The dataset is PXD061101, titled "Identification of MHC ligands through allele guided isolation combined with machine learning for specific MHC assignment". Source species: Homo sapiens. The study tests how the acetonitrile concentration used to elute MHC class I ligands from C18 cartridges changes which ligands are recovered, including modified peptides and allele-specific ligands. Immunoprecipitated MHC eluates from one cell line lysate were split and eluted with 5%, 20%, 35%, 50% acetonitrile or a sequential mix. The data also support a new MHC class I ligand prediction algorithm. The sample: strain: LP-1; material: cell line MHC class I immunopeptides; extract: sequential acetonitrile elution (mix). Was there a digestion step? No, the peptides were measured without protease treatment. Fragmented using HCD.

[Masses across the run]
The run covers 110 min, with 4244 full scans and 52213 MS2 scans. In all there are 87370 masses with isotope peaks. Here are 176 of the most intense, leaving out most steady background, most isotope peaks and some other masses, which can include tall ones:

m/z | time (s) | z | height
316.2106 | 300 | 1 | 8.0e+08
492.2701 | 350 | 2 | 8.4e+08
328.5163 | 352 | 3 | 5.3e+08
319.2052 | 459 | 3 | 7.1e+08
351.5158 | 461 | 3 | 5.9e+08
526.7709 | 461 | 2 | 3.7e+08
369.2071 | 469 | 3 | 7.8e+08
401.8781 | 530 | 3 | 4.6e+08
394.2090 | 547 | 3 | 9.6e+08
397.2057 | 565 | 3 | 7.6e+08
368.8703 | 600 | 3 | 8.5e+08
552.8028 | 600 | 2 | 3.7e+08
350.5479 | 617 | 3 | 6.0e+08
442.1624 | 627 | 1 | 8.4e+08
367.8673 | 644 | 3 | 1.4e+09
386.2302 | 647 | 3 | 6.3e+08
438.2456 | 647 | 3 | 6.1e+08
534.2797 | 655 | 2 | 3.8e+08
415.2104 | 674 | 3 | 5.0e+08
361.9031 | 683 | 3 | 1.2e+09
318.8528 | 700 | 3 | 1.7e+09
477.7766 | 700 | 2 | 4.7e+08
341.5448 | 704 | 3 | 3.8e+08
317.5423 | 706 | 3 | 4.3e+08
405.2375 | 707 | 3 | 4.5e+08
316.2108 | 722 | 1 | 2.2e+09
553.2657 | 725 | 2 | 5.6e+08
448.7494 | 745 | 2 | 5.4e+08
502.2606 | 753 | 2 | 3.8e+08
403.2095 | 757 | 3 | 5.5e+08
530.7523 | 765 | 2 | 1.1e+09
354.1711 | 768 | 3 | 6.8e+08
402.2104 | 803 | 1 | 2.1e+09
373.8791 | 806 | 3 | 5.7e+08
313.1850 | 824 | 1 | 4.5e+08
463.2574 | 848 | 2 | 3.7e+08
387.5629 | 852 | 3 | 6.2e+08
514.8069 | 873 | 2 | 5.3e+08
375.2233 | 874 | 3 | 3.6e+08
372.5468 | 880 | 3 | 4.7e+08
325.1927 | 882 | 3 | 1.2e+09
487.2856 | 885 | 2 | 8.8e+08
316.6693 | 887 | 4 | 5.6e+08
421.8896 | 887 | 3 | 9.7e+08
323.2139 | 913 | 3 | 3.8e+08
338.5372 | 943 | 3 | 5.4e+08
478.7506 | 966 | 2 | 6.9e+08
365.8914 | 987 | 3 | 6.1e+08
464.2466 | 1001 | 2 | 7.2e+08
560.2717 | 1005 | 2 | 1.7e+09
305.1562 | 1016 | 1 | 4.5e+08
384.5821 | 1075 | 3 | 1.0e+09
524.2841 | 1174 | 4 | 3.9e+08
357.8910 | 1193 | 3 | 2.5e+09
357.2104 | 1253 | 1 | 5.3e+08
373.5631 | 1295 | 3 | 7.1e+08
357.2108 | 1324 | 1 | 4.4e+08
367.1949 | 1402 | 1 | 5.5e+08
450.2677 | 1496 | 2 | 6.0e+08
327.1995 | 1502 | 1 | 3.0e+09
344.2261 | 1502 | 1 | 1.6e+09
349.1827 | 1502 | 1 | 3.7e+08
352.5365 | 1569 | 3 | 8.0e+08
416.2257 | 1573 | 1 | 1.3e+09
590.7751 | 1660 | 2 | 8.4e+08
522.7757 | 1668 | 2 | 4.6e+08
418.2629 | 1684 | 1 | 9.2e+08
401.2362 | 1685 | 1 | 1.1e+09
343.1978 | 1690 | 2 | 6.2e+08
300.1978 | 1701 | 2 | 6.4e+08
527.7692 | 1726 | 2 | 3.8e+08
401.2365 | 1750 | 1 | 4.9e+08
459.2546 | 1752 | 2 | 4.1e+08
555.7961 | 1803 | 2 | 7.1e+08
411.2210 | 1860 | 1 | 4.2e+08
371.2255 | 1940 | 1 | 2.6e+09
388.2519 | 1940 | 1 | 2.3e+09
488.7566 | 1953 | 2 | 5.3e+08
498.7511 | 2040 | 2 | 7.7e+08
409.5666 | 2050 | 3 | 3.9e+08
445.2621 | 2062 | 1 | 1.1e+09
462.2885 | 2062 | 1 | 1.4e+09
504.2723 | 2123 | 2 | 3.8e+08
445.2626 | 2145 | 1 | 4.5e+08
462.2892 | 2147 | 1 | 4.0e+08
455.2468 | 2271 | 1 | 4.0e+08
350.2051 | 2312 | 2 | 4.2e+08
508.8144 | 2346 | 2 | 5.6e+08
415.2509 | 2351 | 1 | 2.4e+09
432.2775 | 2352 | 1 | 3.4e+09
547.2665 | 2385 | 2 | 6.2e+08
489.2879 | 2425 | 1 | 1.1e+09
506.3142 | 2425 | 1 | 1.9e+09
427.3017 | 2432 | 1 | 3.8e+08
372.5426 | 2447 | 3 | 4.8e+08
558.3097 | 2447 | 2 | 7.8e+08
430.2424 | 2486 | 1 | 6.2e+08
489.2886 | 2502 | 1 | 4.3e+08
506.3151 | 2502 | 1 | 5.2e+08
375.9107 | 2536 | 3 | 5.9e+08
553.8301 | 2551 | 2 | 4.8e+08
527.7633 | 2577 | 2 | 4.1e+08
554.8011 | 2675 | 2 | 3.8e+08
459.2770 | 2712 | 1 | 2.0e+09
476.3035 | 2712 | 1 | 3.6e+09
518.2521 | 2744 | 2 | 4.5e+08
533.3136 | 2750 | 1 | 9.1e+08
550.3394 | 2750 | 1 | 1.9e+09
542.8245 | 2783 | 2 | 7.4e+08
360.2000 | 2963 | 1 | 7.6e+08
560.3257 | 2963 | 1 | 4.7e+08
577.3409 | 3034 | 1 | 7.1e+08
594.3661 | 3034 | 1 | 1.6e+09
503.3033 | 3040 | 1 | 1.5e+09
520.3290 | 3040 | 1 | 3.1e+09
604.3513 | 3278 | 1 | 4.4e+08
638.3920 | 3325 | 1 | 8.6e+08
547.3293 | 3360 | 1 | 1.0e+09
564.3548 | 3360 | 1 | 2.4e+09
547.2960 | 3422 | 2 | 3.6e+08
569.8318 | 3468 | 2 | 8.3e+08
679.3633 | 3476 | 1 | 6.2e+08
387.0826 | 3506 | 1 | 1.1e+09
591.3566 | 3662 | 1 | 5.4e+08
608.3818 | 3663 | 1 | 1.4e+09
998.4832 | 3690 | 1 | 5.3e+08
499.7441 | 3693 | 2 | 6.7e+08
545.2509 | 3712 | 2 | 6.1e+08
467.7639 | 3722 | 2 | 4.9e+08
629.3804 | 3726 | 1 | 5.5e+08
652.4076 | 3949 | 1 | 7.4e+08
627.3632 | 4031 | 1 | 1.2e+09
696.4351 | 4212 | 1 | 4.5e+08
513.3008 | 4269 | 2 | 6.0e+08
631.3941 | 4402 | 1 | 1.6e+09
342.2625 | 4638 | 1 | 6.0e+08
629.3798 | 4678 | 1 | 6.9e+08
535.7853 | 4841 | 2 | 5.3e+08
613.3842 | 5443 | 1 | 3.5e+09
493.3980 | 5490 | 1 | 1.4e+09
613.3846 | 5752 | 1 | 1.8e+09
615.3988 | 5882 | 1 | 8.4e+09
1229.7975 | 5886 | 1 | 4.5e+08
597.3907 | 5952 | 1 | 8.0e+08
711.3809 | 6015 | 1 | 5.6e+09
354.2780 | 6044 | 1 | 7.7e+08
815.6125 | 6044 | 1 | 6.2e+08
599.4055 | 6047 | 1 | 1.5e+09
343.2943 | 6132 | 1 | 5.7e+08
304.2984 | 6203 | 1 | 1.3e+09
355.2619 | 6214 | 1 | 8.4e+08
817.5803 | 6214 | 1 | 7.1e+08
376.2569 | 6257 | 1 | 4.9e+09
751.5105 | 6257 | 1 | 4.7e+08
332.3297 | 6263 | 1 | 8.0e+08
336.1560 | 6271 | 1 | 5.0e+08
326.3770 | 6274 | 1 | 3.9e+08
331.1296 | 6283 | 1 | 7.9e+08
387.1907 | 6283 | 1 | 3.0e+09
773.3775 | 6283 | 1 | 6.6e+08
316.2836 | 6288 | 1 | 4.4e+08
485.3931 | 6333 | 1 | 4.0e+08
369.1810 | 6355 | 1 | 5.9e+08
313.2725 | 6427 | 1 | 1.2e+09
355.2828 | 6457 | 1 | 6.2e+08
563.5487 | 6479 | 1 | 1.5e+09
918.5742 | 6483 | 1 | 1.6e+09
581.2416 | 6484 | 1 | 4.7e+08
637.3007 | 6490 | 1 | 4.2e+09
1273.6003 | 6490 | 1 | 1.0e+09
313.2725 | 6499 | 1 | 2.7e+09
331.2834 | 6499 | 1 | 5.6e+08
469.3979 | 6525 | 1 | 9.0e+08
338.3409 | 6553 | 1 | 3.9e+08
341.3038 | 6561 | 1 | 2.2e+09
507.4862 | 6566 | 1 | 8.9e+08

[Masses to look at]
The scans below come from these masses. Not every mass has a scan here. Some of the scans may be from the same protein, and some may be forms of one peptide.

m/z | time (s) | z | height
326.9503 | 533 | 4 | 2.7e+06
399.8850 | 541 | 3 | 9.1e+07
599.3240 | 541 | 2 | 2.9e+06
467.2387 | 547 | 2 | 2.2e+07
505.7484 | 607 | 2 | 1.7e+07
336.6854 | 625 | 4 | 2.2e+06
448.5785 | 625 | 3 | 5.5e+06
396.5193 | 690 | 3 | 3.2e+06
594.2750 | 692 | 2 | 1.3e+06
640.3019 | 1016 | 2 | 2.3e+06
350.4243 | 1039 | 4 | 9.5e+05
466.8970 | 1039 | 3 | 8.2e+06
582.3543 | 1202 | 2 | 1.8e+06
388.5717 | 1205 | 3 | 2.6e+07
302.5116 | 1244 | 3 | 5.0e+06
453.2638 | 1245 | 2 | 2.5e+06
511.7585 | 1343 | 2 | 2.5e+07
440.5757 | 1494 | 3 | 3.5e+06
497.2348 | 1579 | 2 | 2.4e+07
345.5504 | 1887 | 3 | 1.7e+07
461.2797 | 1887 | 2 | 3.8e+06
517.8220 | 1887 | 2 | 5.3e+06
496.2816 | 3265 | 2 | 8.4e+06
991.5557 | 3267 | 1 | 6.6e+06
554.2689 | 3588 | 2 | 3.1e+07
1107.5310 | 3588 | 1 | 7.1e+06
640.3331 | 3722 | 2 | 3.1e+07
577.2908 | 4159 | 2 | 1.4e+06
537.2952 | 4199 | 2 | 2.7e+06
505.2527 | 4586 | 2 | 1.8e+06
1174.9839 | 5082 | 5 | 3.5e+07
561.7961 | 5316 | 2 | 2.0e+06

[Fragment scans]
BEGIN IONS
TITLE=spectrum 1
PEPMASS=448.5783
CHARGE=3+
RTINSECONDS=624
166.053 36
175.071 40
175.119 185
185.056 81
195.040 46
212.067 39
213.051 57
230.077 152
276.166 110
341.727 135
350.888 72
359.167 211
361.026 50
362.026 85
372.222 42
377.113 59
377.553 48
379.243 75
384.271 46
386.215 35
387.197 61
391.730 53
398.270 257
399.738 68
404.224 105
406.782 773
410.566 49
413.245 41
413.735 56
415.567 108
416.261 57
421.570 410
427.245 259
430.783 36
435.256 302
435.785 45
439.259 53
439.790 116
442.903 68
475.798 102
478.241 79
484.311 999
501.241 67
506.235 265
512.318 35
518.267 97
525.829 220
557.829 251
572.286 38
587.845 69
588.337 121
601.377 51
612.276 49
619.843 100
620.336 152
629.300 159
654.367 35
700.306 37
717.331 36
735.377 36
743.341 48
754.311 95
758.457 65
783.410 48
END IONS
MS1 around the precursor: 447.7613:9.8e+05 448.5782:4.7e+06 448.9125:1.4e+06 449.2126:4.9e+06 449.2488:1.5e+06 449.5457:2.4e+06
Suggested sequence: DNM[Oxidation]PLRGKQLR
Assignment confidence: near certain
Protein: Non-POU domain-containing octamer-binding protein (NONO, Q15233)
Identified fragments:
* 175.119 = y1
* 416.261 = y3
* 601.377 = y5
* 379.243 = y6^2+
* 435.785 = y7^2+
* 484.311 = y8^2+
* 557.829 = y9^2+
* 372.222 = y9^3+
* 230.077 = b2
* 377.113 = b3
* 475.798 = y8-17^2+
* 525.829 = y9-64^2+
* 212.067 = b2-18
* 213.051 = b2-17
* 427.245 = precursor-64^3+
* 442.903 = precursor-17^3+

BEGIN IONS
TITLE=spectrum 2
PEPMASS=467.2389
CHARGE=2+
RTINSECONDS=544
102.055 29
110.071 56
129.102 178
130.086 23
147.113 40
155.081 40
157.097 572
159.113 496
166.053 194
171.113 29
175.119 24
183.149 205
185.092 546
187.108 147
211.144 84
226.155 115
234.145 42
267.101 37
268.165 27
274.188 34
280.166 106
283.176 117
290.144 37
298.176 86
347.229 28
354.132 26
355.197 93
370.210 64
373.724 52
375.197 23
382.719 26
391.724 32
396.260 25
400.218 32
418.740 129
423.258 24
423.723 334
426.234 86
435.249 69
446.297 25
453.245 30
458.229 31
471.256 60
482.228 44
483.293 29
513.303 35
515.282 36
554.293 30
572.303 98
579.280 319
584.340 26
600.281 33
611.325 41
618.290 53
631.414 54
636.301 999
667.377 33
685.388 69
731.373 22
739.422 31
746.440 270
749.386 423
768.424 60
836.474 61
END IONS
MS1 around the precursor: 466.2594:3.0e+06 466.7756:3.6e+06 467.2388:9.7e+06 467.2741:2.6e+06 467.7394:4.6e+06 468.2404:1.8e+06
Suggested sequence: SPIGPKSTM[Oxidation]
Assignment confidence: near certain
Protein: Tensin-3 (TNS3, Q68CZ2)
Identified fragments:
* 166.053 = y1
* 267.101 = y2
* 354.132 = y3
* 482.228 = y4
* 579.280 = y5
* 290.144 = y5^2+
* 636.301 = y6
* 749.386 = y7
* 375.197 = y7^2+
* 423.723 = y8^2+
* 185.092 = b2
* 298.176 = b3
* 355.197 = b4
* 667.377 = b7
* 768.424 = b8
* 102.055 = y1-64
* 515.282 = y5-64
* 572.303 = y6-64
* 618.290 = y6-18
* 685.388 = y7-64
* 731.373 = y7-18
* 391.724 = y8-64^2+
* 280.166 = b3-18
* 157.097 = a2
* 458.229 = precursor-18^2+
* 155.081 = internal GP
* 171.113 = internal IG
* 183.149 = internal PI-28
* 211.144 = internal PI
* 226.155 = internal PK
* 268.165 = internal PIG
* 283.176 = internal GPK
* 370.210 = internal GPKS
* 396.260 = internal IGPK

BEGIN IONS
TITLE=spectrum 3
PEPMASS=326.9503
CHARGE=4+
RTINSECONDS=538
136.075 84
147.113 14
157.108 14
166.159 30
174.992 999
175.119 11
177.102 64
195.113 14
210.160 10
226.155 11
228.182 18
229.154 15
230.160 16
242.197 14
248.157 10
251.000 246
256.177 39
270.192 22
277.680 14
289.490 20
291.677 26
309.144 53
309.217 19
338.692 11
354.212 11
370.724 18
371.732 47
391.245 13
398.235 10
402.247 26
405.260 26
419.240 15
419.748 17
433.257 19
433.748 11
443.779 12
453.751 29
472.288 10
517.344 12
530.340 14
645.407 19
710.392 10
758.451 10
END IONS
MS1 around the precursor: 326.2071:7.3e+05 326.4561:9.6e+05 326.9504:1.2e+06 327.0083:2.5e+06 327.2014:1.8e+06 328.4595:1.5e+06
Suggested sequence: RVYKEVKNRL
Assignment confidence: very likely
Protein: ATP synthase peripheral stalk subunit b, mitochondrial (ATP5PB, P24539)
Identified fragments:
* 402.247 = y3
* 530.340 = y4
* 758.451 = y6
* 443.779 = y7^2+
* 256.177 = b2
* 419.240 = b3
* 338.692 = b5^2+
* 270.192 = y2-18
* 370.724 = y6-18^2+
* 228.182 = a2
* 391.245 = a3
* 136.075 = immonium Y

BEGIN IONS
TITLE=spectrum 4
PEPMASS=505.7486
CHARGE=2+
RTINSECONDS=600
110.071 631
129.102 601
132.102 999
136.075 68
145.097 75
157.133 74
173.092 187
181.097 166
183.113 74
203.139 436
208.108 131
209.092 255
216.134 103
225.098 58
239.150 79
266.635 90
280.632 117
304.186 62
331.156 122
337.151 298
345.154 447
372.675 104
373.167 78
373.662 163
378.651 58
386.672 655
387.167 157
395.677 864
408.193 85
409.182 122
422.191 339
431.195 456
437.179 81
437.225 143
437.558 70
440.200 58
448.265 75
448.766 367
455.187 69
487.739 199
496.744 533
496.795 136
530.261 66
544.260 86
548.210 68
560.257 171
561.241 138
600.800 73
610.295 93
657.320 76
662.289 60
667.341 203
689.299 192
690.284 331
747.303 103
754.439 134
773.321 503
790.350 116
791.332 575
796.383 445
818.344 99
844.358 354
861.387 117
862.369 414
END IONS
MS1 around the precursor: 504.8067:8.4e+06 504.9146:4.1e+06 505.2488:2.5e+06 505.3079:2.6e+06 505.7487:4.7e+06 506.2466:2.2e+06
Suggested sequence: QPQSHETAL
Assignment confidence: near certain
Protein: Poly [ADP-ribose] polymerase tankyrase-1 (TNKS, O95271)
Identified fragments:
* 132.102 = y1
* 203.139 = y2
* 304.186 = y3
* 657.320 = y6
* 440.200 = b8^2+
* 208.108 = b2-18
* 209.092 = b2-17
* 337.151 = b3-17
* 560.257 = b5-18
* 561.241 = b5-17
* 280.632 = b5-18^2+
* 689.299 = b6-18
* 690.284 = b6-17
* 345.154 = b6-18^2+
* 790.350 = b7-18
* 791.332 = b7-17
* 395.677 = b7-18^2+
* 861.387 = b8-18
* 862.369 = b8-17
* 431.195 = b8-18^2+
* 496.744 = precursor-18^2+
* 145.097 = internal TA-28
* 173.092 = internal TA
* 225.098 = internal SH
* 455.187 = internal SHET
* 110.071 = immonium H

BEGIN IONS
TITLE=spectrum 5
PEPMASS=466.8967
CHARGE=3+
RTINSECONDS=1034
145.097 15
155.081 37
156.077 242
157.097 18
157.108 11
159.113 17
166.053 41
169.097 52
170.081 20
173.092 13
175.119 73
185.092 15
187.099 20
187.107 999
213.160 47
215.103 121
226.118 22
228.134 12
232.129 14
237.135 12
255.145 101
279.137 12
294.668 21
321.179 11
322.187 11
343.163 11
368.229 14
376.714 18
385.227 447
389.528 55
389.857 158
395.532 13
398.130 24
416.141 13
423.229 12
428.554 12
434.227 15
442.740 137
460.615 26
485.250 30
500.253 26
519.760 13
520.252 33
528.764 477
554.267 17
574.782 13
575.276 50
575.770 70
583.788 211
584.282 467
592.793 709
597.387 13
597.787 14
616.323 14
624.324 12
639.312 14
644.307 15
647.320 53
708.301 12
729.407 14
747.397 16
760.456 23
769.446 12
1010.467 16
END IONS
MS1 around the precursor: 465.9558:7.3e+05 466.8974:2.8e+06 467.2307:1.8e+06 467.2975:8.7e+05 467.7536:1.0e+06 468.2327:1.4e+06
Suggested sequence: DVQGDDKRYFR
Assignment confidence: near certain
Protein: eEF1A lysine and N-terminal methyltransferase (METTL13, Q8N6R0)
Identified fragments:
* 175.119 = y1
* 322.187 = y2
* 485.250 = y3
* 321.179 = y4^2+
* 769.446 = y5
* 385.227 = y5^2+
* 442.740 = y6^2+
* 500.253 = y7^2+
* 528.764 = y8^2+
* 592.793 = y9^2+
* 395.532 = y9^3+
* 428.554 = y10^3+
* 215.103 = b2
* 343.163 = b3
* 157.108 = y1-18
* 624.324 = y4-17
* 376.714 = y5-17^2+
* 434.227 = y6-17^2+
* 519.760 = y8-18^2+
* 520.252 = y8-17^2+
* 583.788 = y9-18^2+
* 584.282 = y9-17^2+
* 187.107 = a2
* 228.134 = internal VQ
* 416.141 = internal QGDD

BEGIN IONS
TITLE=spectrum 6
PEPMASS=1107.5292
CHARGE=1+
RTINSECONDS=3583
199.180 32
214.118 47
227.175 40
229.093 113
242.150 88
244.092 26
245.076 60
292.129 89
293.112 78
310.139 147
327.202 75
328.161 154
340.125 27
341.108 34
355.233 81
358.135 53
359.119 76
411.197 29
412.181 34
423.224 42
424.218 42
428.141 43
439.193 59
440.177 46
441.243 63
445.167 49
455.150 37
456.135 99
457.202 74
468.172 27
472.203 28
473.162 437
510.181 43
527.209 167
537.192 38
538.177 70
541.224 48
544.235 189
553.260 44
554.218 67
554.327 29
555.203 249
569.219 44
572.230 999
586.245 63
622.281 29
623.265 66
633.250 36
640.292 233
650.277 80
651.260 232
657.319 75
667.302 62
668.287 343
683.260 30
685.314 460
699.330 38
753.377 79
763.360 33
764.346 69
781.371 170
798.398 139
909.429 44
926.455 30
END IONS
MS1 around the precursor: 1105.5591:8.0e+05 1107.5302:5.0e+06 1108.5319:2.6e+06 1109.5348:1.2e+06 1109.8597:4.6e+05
Suggested sequence: DENNVLIQY
Assignment confidence: near certain
Protein: Exocyst complex component 5 (EXOC5, O00471)
Identified fragments:
* 310.139 = y2
* 423.224 = y3
* 245.076 = b2
* 359.119 = b3
* 473.162 = b4
* 572.230 = b5
* 685.314 = b6
* 798.398 = b7
* 926.455 = b8
* 292.129 = y2-18
* 455.150 = b4-18
* 456.135 = b4-17
* 554.218 = b5-18
* 555.203 = b5-17
* 667.302 = b6-18
* 668.287 = b6-17
* 781.371 = b7-17
* 909.429 = b8-17
* 445.167 = a4
* 544.235 = a5
* 657.319 = a6
* 199.180 = internal LI-28
* 214.118 = internal NV
* 227.175 = internal LI
* 229.093 = internal NN
* 242.150 = internal IQ
* 244.092 = internal EN
* 327.202 = internal NVL
* 328.161 = internal NNV
* 340.125 = internal ENN-18
* 355.233 = internal LIQ
* 358.135 = internal ENN
* 441.243 = internal NNVL
* 457.202 = internal ENNV

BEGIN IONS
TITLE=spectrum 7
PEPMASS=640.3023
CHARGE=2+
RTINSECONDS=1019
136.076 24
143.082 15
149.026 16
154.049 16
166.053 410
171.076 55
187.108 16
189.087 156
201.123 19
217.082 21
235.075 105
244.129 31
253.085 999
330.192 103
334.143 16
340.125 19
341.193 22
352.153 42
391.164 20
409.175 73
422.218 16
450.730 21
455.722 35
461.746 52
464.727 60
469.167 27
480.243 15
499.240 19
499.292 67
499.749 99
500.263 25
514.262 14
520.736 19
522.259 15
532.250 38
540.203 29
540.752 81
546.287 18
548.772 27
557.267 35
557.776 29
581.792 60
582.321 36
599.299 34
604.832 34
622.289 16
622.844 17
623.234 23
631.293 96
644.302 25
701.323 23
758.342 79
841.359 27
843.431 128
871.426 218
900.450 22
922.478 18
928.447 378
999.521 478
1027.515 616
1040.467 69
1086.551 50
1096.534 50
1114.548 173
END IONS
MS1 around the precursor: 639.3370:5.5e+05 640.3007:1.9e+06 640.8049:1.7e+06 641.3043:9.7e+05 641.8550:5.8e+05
Suggested sequence: SPRSESGGLGVSM[Oxidation]
Assignment confidence: near certain
Protein: Pumilio homolog 1 (PUM1, Q14671) (or a close relative)
Identified fragments:
* 166.053 = y1
* 253.085 = y2
* 352.153 = y3
* 409.175 = y4
* 522.259 = y5
* 341.193 = b3
* 557.267 = b5
* 644.302 = b6
* 701.323 = b7
* 758.342 = b8
* 871.426 = b9
* 928.447 = b10
* 464.727 = b10^2+
* 1027.515 = b11
* 514.262 = b11^2+
* 1114.548 = b12
* 557.776 = b12^2+
* 189.087 = y2-64
* 235.075 = y2-18
* 334.143 = y3-18
* 391.164 = y4-18
* 455.722 = b10-18^2+
* 1096.534 = b12-18
* 548.772 = b12-18^2+
* 843.431 = a9
* 900.450 = a10
* 999.521 = a11
* 1086.551 = a12
* 631.293 = precursor-18^2+
* 187.108 = internal VS
* 217.082 = internal SE
* 244.129 = internal GVS

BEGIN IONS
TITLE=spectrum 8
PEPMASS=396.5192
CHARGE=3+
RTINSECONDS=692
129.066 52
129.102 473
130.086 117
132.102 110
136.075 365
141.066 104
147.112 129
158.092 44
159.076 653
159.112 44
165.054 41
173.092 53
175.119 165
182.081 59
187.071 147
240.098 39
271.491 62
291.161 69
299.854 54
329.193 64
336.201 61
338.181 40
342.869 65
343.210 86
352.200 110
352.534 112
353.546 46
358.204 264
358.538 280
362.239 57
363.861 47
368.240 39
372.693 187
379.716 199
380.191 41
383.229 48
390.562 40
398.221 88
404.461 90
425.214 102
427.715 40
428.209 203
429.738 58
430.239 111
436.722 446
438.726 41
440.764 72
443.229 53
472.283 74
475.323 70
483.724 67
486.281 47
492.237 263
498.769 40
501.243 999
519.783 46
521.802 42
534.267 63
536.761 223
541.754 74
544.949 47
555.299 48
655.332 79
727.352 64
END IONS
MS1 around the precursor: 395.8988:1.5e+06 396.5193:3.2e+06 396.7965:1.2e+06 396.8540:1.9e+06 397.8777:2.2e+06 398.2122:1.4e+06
Suggested sequence: DAEQYRSYR
Assignment confidence: near certain
Protein: Histone acetyltransferase type B catalytic subunit (HAT1, O14929)
Identified fragments:
* 175.119 = y1
* 338.181 = y2
* 425.214 = y3
* 291.161 = y4^2+
* 372.693 = y5^2+
* 436.722 = y6^2+
* 501.243 = y7^2+
* 536.761 = y8^2+
* 187.071 = b2
* 158.092 = y1-17
* 727.352 = y5-17
* 427.715 = y6-18^2+
* 428.209 = y6-17^2+
* 492.237 = y7-18^2+
* 159.076 = a2
* 136.075 = immonium Y

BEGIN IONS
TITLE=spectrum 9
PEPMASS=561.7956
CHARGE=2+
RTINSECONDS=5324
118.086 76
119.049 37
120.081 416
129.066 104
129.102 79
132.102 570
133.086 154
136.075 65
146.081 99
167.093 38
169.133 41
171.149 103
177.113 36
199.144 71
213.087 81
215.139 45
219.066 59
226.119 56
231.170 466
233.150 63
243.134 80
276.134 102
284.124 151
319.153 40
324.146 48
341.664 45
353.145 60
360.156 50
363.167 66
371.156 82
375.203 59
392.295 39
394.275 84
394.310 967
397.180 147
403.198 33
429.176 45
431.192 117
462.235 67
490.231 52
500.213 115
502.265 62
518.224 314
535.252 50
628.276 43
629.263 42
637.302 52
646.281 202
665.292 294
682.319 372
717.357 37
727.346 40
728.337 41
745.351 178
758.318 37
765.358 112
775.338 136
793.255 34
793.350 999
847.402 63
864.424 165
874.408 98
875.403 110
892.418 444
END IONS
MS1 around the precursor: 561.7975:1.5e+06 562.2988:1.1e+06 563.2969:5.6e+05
Suggested sequence: FPDASFQVVL
Assignment confidence: near certain
Protein: eEF1A lysine and N-terminal methyltransferase (METTL13, Q8N6R0)
Identified fragments:
* 132.102 = y1
* 231.170 = y2
* 360.156 = b3
* 431.192 = b4
* 518.224 = b5
* 665.292 = b6
* 793.350 = b7
* 892.418 = b8
* 500.213 = b5-18
* 775.338 = b7-18
* 874.408 = b8-18
* 403.198 = a4
* 490.231 = a5
* 637.302 = a6
* 765.358 = a7
* 864.424 = a8
* 171.149 = internal VV-28
* 199.144 = internal VV
* 213.087 = internal PD
* 276.134 = internal FQ
* 284.124 = internal PDA
* 363.167 = internal SFQ
* 371.156 = internal PDAS
* 375.203 = internal FQV
* 462.235 = internal SFQV
* 646.281 = internal PDASFQ
* 120.081 = immonium F

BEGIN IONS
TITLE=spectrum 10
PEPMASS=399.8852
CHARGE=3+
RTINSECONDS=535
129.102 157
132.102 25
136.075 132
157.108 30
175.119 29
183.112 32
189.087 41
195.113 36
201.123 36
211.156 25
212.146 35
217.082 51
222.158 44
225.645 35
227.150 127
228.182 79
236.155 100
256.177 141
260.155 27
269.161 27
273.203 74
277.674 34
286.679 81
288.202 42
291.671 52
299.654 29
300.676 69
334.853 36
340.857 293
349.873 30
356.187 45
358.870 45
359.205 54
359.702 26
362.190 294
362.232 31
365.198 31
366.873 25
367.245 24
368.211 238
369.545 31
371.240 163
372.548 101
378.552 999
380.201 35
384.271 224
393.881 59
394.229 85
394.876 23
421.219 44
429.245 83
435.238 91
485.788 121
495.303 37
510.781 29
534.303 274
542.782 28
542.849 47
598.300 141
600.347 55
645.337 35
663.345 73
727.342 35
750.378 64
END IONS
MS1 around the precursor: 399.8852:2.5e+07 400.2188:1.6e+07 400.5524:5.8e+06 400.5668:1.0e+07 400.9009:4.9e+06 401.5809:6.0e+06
Suggested sequence: RVKSEYM[Oxidation]RL
Assignment confidence: near certain
Protein: Histone-lysine N-methyltransferase EZH2 (EZH2, Q15910)
Identified fragments:
* 132.102 = y1
* 288.202 = y2
* 435.238 = y3
* 598.300 = y4
* 299.654 = y4^2+
* 727.342 = y5
* 256.177 = b2
* 384.271 = b3
* 236.155 = b4^2+
* 600.347 = b5
* 300.676 = b5^2+
* 371.240 = y3-64
* 534.303 = y4-64
* 663.345 = y5-64
* 750.378 = y6-64
* 367.245 = b3-17
* 227.150 = b4-18^2+
* 291.671 = b5-18^2+
* 228.182 = a2
* 378.552 = precursor-64^3+
* 393.881 = precursor-18^3+
* 136.075 = immonium Y

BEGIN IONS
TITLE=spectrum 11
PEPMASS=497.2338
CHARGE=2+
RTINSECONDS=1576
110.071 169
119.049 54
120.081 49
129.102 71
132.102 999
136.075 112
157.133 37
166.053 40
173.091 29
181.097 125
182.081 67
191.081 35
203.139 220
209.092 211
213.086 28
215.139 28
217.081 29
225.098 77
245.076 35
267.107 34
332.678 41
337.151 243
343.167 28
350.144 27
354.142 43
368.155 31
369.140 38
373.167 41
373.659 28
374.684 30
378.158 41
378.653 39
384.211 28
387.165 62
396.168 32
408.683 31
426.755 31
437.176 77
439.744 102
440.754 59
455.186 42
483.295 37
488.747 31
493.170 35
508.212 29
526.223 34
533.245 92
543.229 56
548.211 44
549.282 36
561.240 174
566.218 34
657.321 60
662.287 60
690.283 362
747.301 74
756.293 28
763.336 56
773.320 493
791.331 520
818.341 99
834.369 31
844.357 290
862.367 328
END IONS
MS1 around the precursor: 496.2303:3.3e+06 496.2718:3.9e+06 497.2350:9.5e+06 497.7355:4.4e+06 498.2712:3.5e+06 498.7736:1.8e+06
Against scan 4, this peptide measures about 17.03 Da lighter. Shared peaks include scan 4's y1, y2 and y6.
Suggested sequence: [Gln->pyro-Glu]-QPQSHETAL
Assignment confidence: near certain
Protein: Poly [ADP-ribose] polymerase tankyrase-1 (TNKS, O95271)
Identified fragments:
* 132.102 = y1
* 203.139 = y2
* 657.321 = y6
* 209.092 = b2
* 337.151 = b3
* 561.240 = b5
* 690.283 = b6
* 791.331 = b7
* 396.168 = b7^2+
* 862.367 = b8
* 191.081 = b2-18
* 543.229 = b5-18
* 773.320 = b7-18
* 387.165 = b7-18^2+
* 844.357 = b8-18
* 181.097 = a2
* 533.245 = a5
* 662.287 = a6
* 763.336 = a7
* 834.369 = a8
* 173.091 = internal TA
* 225.098 = internal SH
* 267.107 = internal HE
* 350.144 = internal HET-18
* 354.142 = internal SHE
* 368.155 = internal HET
* 455.186 = internal SHET
* 110.071 = immonium H

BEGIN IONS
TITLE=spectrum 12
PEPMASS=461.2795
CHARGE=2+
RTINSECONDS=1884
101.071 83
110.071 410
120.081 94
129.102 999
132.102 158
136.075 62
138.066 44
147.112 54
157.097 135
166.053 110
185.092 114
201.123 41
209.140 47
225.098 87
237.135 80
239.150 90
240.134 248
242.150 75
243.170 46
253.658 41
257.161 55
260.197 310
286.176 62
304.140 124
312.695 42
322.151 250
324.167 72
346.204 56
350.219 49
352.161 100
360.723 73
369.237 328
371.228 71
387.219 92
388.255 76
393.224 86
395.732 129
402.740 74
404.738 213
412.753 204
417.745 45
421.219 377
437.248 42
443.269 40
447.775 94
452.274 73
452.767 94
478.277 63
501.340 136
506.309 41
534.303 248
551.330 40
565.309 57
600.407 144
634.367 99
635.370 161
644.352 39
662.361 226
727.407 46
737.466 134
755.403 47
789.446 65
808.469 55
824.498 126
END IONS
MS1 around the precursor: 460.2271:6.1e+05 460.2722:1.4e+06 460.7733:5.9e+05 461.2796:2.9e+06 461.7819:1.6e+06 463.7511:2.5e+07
Suggested sequence: PSHVIQKL
Assignment confidence: near certain
Protein: DNA polymerase iota (POLI, Q9UNA4)
Identified fragments:
* 132.102 = y1
* 260.197 = y2
* 388.255 = y3
* 501.340 = y4
* 600.407 = y5
* 737.466 = y6
* 369.237 = y6^2+
* 824.498 = y7
* 412.753 = y7^2+
* 185.092 = b2
* 322.151 = b3
* 421.219 = b4
* 534.303 = b5
* 662.361 = b6
* 395.732 = b7^2+
* 243.170 = y2-17
* 371.228 = y3-17
* 360.723 = y6-17^2+
* 304.140 = b3-18
* 644.352 = b6-18
* 387.219 = b7-17^2+
* 157.097 = a2
* 393.224 = a4
* 506.309 = a5
* 634.367 = a6
* 452.274 = precursor-18^2+
* 452.767 = precursor-17^2+
* 209.140 = internal HV-28
* 225.098 = internal SH
* 237.135 = internal HV
* 242.150 = internal IQ
* 257.161 = internal QK
* 324.167 = internal SHV
* 350.219 = internal HVI
* 437.248 = internal SHVI
* 478.277 = internal HVIQ
* 101.071 = immonium Q
* 110.071 = immonium H

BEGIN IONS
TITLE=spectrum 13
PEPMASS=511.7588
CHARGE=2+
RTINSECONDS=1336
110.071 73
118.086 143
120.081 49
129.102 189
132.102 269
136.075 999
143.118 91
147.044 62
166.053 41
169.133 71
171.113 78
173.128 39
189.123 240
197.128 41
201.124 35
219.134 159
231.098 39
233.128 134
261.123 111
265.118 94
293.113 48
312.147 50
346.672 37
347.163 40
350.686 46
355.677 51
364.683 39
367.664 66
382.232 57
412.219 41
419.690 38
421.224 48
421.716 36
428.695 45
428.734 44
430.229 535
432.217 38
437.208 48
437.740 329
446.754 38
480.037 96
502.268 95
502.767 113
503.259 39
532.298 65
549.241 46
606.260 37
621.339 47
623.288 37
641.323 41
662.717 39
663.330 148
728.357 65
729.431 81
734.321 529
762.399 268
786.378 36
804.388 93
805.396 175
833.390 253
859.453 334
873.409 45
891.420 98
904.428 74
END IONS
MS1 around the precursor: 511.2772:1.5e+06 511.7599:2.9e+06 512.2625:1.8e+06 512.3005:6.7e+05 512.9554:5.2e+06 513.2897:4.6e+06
Suggested sequence: YPVKDNSSL
Assignment confidence: near certain
Protein: Zinc finger protein 804A (ZNF804A, Q7Z570)
Identified fragments:
* 132.102 = y1
* 219.134 = y2
* 663.330 = y6
* 762.399 = y7
* 859.453 = y8
* 430.229 = y8^2+
* 261.123 = b2
* 804.388 = b7
* 891.420 = b8
* 201.124 = y2-18
* 421.224 = y8-18^2+
* 421.716 = y8-17^2+
* 786.378 = b7-18
* 873.409 = b8-18
* 437.208 = b8-18^2+
* 233.128 = a2
* 169.133 = internal PV-28
* 197.128 = internal PV
* 641.323 = internal PVKDNS
* 136.075 = immonium Y

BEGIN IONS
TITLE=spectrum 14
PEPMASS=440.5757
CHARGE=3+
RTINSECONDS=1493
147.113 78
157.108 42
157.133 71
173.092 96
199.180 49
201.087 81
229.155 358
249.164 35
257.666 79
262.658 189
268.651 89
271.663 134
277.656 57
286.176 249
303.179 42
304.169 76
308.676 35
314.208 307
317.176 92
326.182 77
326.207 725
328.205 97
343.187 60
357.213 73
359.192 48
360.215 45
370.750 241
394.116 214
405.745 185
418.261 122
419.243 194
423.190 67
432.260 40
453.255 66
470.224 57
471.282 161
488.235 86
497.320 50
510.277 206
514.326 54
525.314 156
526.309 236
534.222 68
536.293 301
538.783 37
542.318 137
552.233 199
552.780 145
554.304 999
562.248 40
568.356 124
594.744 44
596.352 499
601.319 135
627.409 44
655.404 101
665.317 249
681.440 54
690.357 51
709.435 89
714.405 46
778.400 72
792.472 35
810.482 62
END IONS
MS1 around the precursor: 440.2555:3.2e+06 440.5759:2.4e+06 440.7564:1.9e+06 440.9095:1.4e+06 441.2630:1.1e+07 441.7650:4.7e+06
Suggested sequence: RWKALIEM[Oxidation]EK
Assignment confidence: near certain
Protein: Non-POU domain-containing octamer-binding protein (NONO, Q15233)
Identified fragments:
* 147.113 = y1
* 423.190 = y3
* 552.233 = y4
* 665.317 = y5
* 778.400 = y6
* 343.187 = b2
* 471.282 = b3
* 542.318 = b4
* 271.663 = b4^2+
* 655.404 = b5
* 328.205 = b5^2+
* 359.192 = y3-64
* 488.235 = y4-64
* 534.222 = y4-18
* 601.319 = y5-64
* 714.405 = y6-64
* 262.658 = b4-18^2+
* 514.326 = a4
* 627.409 = a5
* 419.243 = precursor-64^3+

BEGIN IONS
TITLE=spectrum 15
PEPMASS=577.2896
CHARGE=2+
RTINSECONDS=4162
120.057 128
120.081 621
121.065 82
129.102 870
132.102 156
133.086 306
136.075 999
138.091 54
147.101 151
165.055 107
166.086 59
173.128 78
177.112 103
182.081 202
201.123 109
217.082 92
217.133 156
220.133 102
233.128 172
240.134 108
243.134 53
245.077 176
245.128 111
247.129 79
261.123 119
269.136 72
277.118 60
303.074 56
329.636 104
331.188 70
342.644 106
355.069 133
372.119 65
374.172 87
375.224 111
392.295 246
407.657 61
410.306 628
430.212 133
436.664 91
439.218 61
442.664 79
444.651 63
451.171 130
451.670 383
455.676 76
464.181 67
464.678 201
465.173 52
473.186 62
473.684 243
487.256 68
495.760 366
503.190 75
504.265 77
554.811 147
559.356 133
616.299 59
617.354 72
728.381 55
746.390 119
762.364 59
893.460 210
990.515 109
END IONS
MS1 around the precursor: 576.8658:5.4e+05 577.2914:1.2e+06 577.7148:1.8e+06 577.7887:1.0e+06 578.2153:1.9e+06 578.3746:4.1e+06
Suggested sequence: YPFELEKDL
Assignment confidence: near certain
Protein: tRNA (cytosine(34)-C(5))-methyltransferase, mitochondrial (NSUN3, Q9H649)
Identified fragments:
* 132.102 = y1
* 247.129 = y2
* 375.224 = y3
* 504.265 = y4
* 617.354 = y5
* 746.390 = y6
* 893.460 = y7
* 990.515 = y8
* 495.760 = y8^2+
* 261.123 = b2
* 728.381 = y6-18
* 233.128 = a2
* 374.172 = internal PFE
* 487.256 = internal PFEL
* 616.299 = internal PFELE
* 120.081 = immonium F
* 136.075 = immonium Y

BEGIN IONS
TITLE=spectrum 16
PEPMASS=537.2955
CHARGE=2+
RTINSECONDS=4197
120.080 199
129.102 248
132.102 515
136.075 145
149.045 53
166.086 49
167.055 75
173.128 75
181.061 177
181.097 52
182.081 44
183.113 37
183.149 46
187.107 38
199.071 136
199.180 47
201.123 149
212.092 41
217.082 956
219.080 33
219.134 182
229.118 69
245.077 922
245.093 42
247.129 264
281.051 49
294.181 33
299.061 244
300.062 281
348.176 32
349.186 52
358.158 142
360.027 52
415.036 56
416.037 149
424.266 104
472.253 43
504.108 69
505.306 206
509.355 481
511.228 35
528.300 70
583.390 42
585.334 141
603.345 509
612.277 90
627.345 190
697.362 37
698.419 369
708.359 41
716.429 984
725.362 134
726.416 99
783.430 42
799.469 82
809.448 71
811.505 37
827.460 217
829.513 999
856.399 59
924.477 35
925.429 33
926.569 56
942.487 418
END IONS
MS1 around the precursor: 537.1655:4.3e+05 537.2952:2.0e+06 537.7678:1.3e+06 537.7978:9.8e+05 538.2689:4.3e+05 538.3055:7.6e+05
Suggested sequence: DELLRVTDL
Assignment confidence: very likely
Protein: Remodeling and spacing factor 1 (RSF1, Q96T23)
Identified fragments:
* 132.102 = y1
* 247.129 = y2
* 348.176 = y3
* 603.345 = y5
* 716.429 = y6
* 829.513 = y7
* 245.077 = b2
* 358.158 = b3
* 627.345 = b5
* 726.416 = b6
* 827.460 = b7
* 942.487 = b8
* 229.118 = y2-18
* 585.334 = y5-18
* 698.419 = y6-18
* 811.505 = y7-18
* 809.448 = b7-18
* 924.477 = b8-18
* 217.082 = a2
* 799.469 = a7
* 173.128 = internal VT-28
* 183.113 = internal VT-18
* 201.123 = internal VT
* 472.253 = internal RVTD

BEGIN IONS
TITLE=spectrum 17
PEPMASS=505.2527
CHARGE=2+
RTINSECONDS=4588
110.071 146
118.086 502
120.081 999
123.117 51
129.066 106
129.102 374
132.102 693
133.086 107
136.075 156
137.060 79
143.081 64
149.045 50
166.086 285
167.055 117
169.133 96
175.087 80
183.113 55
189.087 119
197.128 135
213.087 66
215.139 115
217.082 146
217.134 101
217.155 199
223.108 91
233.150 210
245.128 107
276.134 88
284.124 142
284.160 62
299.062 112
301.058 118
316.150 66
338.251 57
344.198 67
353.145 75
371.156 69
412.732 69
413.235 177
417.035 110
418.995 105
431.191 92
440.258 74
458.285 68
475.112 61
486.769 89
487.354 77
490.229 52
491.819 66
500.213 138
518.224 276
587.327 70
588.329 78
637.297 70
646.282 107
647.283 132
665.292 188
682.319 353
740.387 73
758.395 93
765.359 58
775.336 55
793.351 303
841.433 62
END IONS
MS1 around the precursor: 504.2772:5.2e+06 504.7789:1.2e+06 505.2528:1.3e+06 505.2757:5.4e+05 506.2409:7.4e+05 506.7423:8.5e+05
Against scan 9, the neutral mass is about 113.09 Da lighter. Recurring here: that scan's b4, b5, b6 and b7. Moved by the same mass: scan 9's y2 to 118.086 (y1 here).
Suggested sequence: FPDASFQVV
Assignment confidence: very likely
Protein: eEF1A lysine and N-terminal methyltransferase (METTL13, Q8N6R0)
Identified fragments:
* 118.086 = y1
* 217.155 = y2
* 245.128 = b2
* 431.191 = b4
* 518.224 = b5
* 665.292 = b6
* 793.351 = b7
* 500.213 = b5-18
* 647.283 = b6-18
* 775.336 = b7-18
* 217.134 = a2
* 490.229 = a5
* 637.297 = a6
* 765.359 = a7
* 284.124 = internal PDA
* 371.156 = internal PDAS
* 646.282 = internal PDASFQ
* 120.081 = immonium F

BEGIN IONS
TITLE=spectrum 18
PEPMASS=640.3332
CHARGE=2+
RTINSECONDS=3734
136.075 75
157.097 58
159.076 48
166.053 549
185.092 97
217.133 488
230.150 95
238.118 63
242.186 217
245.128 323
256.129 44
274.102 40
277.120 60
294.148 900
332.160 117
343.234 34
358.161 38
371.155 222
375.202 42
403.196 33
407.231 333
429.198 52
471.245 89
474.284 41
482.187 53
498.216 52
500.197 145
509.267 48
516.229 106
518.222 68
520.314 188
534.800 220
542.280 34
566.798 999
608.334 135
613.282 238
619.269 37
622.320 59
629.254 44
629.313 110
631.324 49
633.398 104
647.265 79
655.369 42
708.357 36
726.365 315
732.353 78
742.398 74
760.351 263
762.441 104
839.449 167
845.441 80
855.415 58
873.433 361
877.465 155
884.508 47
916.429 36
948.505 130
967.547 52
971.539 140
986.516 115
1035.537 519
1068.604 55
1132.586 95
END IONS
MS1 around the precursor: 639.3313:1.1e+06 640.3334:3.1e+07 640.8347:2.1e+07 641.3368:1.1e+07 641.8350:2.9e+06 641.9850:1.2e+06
Suggested sequence: FPSADEIIIKM[Oxidation]
Assignment confidence: near certain
Protein: Lysine-specific demethylase 7A (KDM7A, Q6ZMT4)
Identified fragments:
* 166.053 = y1
* 294.148 = y2
* 407.231 = y3
* 520.314 = y4
* 633.398 = y5
* 762.441 = y6
* 877.465 = y7
* 948.505 = y8
* 1035.537 = y9
* 1132.586 = y10
* 566.798 = y10^2+
* 245.128 = b2
* 332.160 = b3
* 403.196 = b4
* 518.222 = b5
* 647.265 = b6
* 760.351 = b7
* 873.433 = b8
* 986.516 = b9
* 230.150 = y2-64
* 277.120 = y2-17
* 343.234 = y3-64
* 884.508 = y8-64
* 971.539 = y9-64
* 509.267 = y9-18^2+
* 534.800 = y10-64^2+
* 629.254 = b6-18
* 855.415 = b8-18
* 217.133 = a2
* 375.202 = a4
* 619.269 = a6
* 732.353 = a7
* 845.441 = a8
* 608.334 = precursor-64^2+
* 631.324 = precursor-18^2+
* 157.097 = internal PS-28
* 159.076 = internal SA
* 185.092 = internal PS
* 238.118 = internal PSA-18
* 242.186 = internal IK
* 256.129 = internal PSA
* 274.102 = internal SAD
* 358.161 = internal DEI
* 371.155 = internal PSAD
* 429.198 = internal ADEI
* 471.245 = internal DEII
* 500.197 = internal PSADE
* 613.282 = internal PSADEI

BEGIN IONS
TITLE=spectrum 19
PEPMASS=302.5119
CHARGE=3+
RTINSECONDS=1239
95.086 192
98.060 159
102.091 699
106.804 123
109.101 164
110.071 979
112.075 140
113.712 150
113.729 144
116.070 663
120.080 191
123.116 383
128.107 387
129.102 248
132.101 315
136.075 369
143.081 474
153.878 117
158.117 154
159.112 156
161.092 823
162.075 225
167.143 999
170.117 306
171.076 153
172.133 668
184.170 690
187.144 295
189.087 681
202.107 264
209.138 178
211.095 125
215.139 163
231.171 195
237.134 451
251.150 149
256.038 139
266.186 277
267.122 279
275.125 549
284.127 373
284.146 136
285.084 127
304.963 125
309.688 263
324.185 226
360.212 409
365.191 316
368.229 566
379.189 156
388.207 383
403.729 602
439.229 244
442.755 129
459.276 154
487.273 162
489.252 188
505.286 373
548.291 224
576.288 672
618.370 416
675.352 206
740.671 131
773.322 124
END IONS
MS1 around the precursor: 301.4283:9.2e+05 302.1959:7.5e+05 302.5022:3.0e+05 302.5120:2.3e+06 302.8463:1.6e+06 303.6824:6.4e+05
Suggested sequence: VSTLHHVL
Assignment confidence: near certain
Protein: Pyridoxal kinase (PDXK, O00764)
Identified fragments:
* 132.101 = y1
* 231.171 = y2
* 368.229 = y3
* 505.286 = y4
* 618.370 = y5
* 309.688 = y5^2+
* 360.212 = y6^2+
* 403.729 = y7^2+
* 675.352 = b6
* 487.273 = y4-18
* 159.112 = a2
* 388.207 = internal LHH
* 439.229 = internal STLH
* 489.252 = internal TLHH
* 110.071 = immonium H

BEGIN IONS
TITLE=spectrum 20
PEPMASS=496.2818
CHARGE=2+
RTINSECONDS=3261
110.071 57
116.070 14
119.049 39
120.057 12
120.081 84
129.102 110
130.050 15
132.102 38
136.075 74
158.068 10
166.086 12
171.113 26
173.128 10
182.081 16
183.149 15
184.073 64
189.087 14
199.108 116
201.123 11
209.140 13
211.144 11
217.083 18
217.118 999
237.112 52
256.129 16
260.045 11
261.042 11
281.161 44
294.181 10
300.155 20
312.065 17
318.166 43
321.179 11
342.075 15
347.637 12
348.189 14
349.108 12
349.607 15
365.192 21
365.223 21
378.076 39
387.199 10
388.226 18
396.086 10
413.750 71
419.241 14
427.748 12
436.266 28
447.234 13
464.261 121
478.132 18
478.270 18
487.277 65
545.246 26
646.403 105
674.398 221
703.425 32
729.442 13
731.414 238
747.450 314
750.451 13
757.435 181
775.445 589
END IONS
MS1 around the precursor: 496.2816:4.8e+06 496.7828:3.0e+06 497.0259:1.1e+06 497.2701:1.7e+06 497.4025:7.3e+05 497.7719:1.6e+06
Suggested sequence: [Gln->pyro-Glu]-QPRVPLTPT
Assignment confidence: near certain
Protein: Tensin-3 (TNS3, Q68CZ2)
Identified fragments:
* 217.118 = y2
* 318.166 = y3
* 365.192 = b3
* 464.261 = b4
* 281.161 = b5^2+
* 674.398 = b6
* 775.445 = b7
* 388.226 = b7^2+
* 199.108 = y2-18
* 300.155 = y3-18
* 447.234 = b4-17
* 757.435 = b7-18
* 427.748 = b8-18^2+
* 436.266 = a4
* 646.403 = a6
* 747.450 = a7
* 487.277 = precursor-18^2+
* 183.149 = internal PL-28
* 211.144 = internal PL

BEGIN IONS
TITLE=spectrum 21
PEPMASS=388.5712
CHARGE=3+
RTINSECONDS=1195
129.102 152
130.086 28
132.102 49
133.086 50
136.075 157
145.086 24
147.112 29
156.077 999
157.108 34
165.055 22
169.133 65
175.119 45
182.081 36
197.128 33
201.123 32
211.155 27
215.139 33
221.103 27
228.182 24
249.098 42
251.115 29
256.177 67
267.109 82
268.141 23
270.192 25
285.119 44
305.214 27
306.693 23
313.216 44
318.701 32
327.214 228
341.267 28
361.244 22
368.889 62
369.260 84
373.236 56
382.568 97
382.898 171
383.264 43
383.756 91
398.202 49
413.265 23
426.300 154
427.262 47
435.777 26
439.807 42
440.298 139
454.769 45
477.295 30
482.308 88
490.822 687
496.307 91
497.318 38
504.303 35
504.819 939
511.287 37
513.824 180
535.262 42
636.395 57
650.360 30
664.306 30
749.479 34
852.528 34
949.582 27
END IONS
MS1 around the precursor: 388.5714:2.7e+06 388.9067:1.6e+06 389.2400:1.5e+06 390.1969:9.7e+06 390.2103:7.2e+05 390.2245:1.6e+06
Suggested sequence: RVIQRILEH
Assignment confidence: near certain
Protein: Pumilio homolog 1 (PUM1, Q14671) (or a close relative)
Identified fragments:
* 156.077 = y1
* 285.119 = y2
* 398.202 = y3
* 511.287 = y4
* 454.769 = y7^2+
* 504.303 = y8^2+
* 256.177 = b2
* 369.260 = b3
* 497.318 = b4
* 327.214 = b5^2+
* 383.756 = b6^2+
* 440.298 = b7^2+
* 504.819 = b8^2+
* 267.109 = y2-18
* 650.360 = y5-17
* 636.395 = b5-17
* 318.701 = b5-17^2+
* 749.479 = b6-17
* 496.307 = b8-17^2+
* 228.182 = a2
* 341.267 = a3
* 382.568 = precursor-18^3+
* 382.898 = precursor-17^3+
* 270.192 = internal RI

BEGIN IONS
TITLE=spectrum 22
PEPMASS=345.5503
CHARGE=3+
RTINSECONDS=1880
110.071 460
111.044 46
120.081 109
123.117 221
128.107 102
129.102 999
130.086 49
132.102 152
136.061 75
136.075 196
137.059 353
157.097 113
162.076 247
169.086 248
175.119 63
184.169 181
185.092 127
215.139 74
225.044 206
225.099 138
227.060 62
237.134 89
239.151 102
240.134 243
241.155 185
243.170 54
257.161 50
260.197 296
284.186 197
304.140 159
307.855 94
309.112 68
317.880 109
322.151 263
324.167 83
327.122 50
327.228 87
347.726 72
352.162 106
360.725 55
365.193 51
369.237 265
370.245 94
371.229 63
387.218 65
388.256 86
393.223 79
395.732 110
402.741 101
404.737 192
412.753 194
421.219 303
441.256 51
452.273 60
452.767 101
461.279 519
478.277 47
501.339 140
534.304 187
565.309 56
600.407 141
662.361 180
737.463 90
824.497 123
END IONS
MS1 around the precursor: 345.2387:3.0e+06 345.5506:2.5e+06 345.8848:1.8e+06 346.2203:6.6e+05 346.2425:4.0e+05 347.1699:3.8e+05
Against scan 12, this peptide measures about 113.08 Da heavier. Recurring here: that scan's y2, y3, y4, y5, y6, y6^2+, y7 and y7^2+. Moved by the same mass, divided by the ion's charge: that scan's b4 to 534.304 (b5 here), b7^2+ to 452.273 (b8^2+ here).
Suggested sequence: IPSHVIQKL
Assignment confidence: near certain
Protein: DNA polymerase iota (POLI, Q9UNA4)
Identified fragments:
* 132.102 = y1
* 260.197 = y2
* 388.256 = y3
* 501.339 = y4
* 600.407 = y5
* 737.463 = y6
* 369.237 = y6^2+
* 824.497 = y7
* 412.753 = y7^2+
* 461.279 = y8^2+
* 307.855 = y8^3+
* 534.304 = b5
* 452.273 = b8^2+
* 243.170 = y2-17
* 370.245 = y3-18
* 371.229 = y3-17
* 360.725 = y6-17^2+
* 452.767 = y8-17^2+
* 304.140 = internal PSH-18
* 322.151 = internal PSH
* 324.167 = internal SHV
* 421.219 = internal PSHV
* 478.277 = internal HVIQ
* 662.361 = internal PSHVIQ
* 110.071 = immonium H

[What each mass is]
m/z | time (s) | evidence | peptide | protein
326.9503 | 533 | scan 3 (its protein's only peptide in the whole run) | RVYKEVKNRL | ATP5PB (rests on one peptide)
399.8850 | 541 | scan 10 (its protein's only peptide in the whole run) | RVKSEYM[Oxidation]RL | EZH2 (rests on one peptide)
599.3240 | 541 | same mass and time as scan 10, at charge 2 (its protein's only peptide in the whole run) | RVKSEYM[Oxidation]RL | EZH2 (rests on one peptide)
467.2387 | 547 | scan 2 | SPIGPKSTM[Oxidation] | TNS3
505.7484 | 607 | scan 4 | QPQSHETAL | TNKS
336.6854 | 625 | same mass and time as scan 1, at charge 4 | DNM[Oxidation]PLRGKQLR | NONO
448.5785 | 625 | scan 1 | DNM[Oxidation]PLRGKQLR | NONO
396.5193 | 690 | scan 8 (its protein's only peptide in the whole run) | DAEQYRSYR | HAT1 (rests on one peptide)
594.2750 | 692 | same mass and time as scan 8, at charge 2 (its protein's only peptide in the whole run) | DAEQYRSYR | HAT1 (rests on one peptide)
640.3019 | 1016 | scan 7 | SPRSESGGLGVSM[Oxidation] | PUM1 (or a close relative)
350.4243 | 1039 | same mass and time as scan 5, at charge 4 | DVQGDDKRYFR | METTL13
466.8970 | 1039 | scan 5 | DVQGDDKRYFR | METTL13
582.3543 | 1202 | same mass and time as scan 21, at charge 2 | RVIQRILEH | PUM1 (or a close relative)
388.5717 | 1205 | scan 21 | RVIQRILEH | PUM1 (or a close relative)
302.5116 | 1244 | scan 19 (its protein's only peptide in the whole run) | VSTLHHVL | PDXK (rests on one peptide)
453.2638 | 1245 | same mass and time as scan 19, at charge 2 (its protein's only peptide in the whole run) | VSTLHHVL | PDXK (rests on one peptide)
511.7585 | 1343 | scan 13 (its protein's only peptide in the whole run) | YPVKDNSSL | ZNF804A (rests on one peptide)
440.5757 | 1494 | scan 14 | RWKALIEM[Oxidation]EK | NONO
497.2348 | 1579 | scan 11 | [Gln->pyro-Glu]-QPQSHETAL | TNKS
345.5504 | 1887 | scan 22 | IPSHVIQKL | POLI
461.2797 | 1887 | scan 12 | PSHVIQKL | POLI
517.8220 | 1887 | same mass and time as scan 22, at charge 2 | IPSHVIQKL | POLI
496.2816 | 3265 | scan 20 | [Gln->pyro-Glu]-QPRVPLTPT | TNS3
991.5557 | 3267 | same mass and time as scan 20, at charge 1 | [Gln->pyro-Glu]-QPRVPLTPT | TNS3
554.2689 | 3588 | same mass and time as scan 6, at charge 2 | DENNVLIQY | EXOC5
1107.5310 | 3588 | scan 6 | DENNVLIQY | EXOC5
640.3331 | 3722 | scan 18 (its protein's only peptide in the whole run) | FPSADEIIIKM[Oxidation] | KDM7A (rests on one peptide)
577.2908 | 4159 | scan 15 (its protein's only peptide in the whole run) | YPFELEKDL | NSUN3 (rests on one peptide)
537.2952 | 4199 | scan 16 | DELLRVTDL | RSF1
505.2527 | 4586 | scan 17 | FPDASFQVV | METTL13
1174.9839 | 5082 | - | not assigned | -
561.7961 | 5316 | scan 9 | FPDASFQVVL | METTL13

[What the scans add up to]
- Scans 1 and 14: 2 peptides of Non-POU domain-containing octamer-binding protein (NONO, Q15233). These scans cover residues 130-140 and 270-279 of its 471 residues.
- Scans 2 and 20: 2 peptides of Tensin-3 (TNS3, Q68CZ2). These scans cover residues 626-634 and 901-909 of its 1445 residues.
- Scans 5, 9 and 17: 3 peptides of eEF1A lysine and N-terminal methyltransferase (METTL13, Q8N6R0). These scans cover residues 110-119 and 402-412 of its 699 residues.
- Scans 7 and 21: 2 peptides of Pumilio homolog 1 (PUM1, Q14671). These scans cover residues 209-221 and 1008-1016 of its 1186 residues. Each could also come from a close relative.
- Scans 12 and 22: 2 peptides of DNA polymerase iota (POLI, Q9UNA4). These scans cover residues 389-397 of its 740 residues.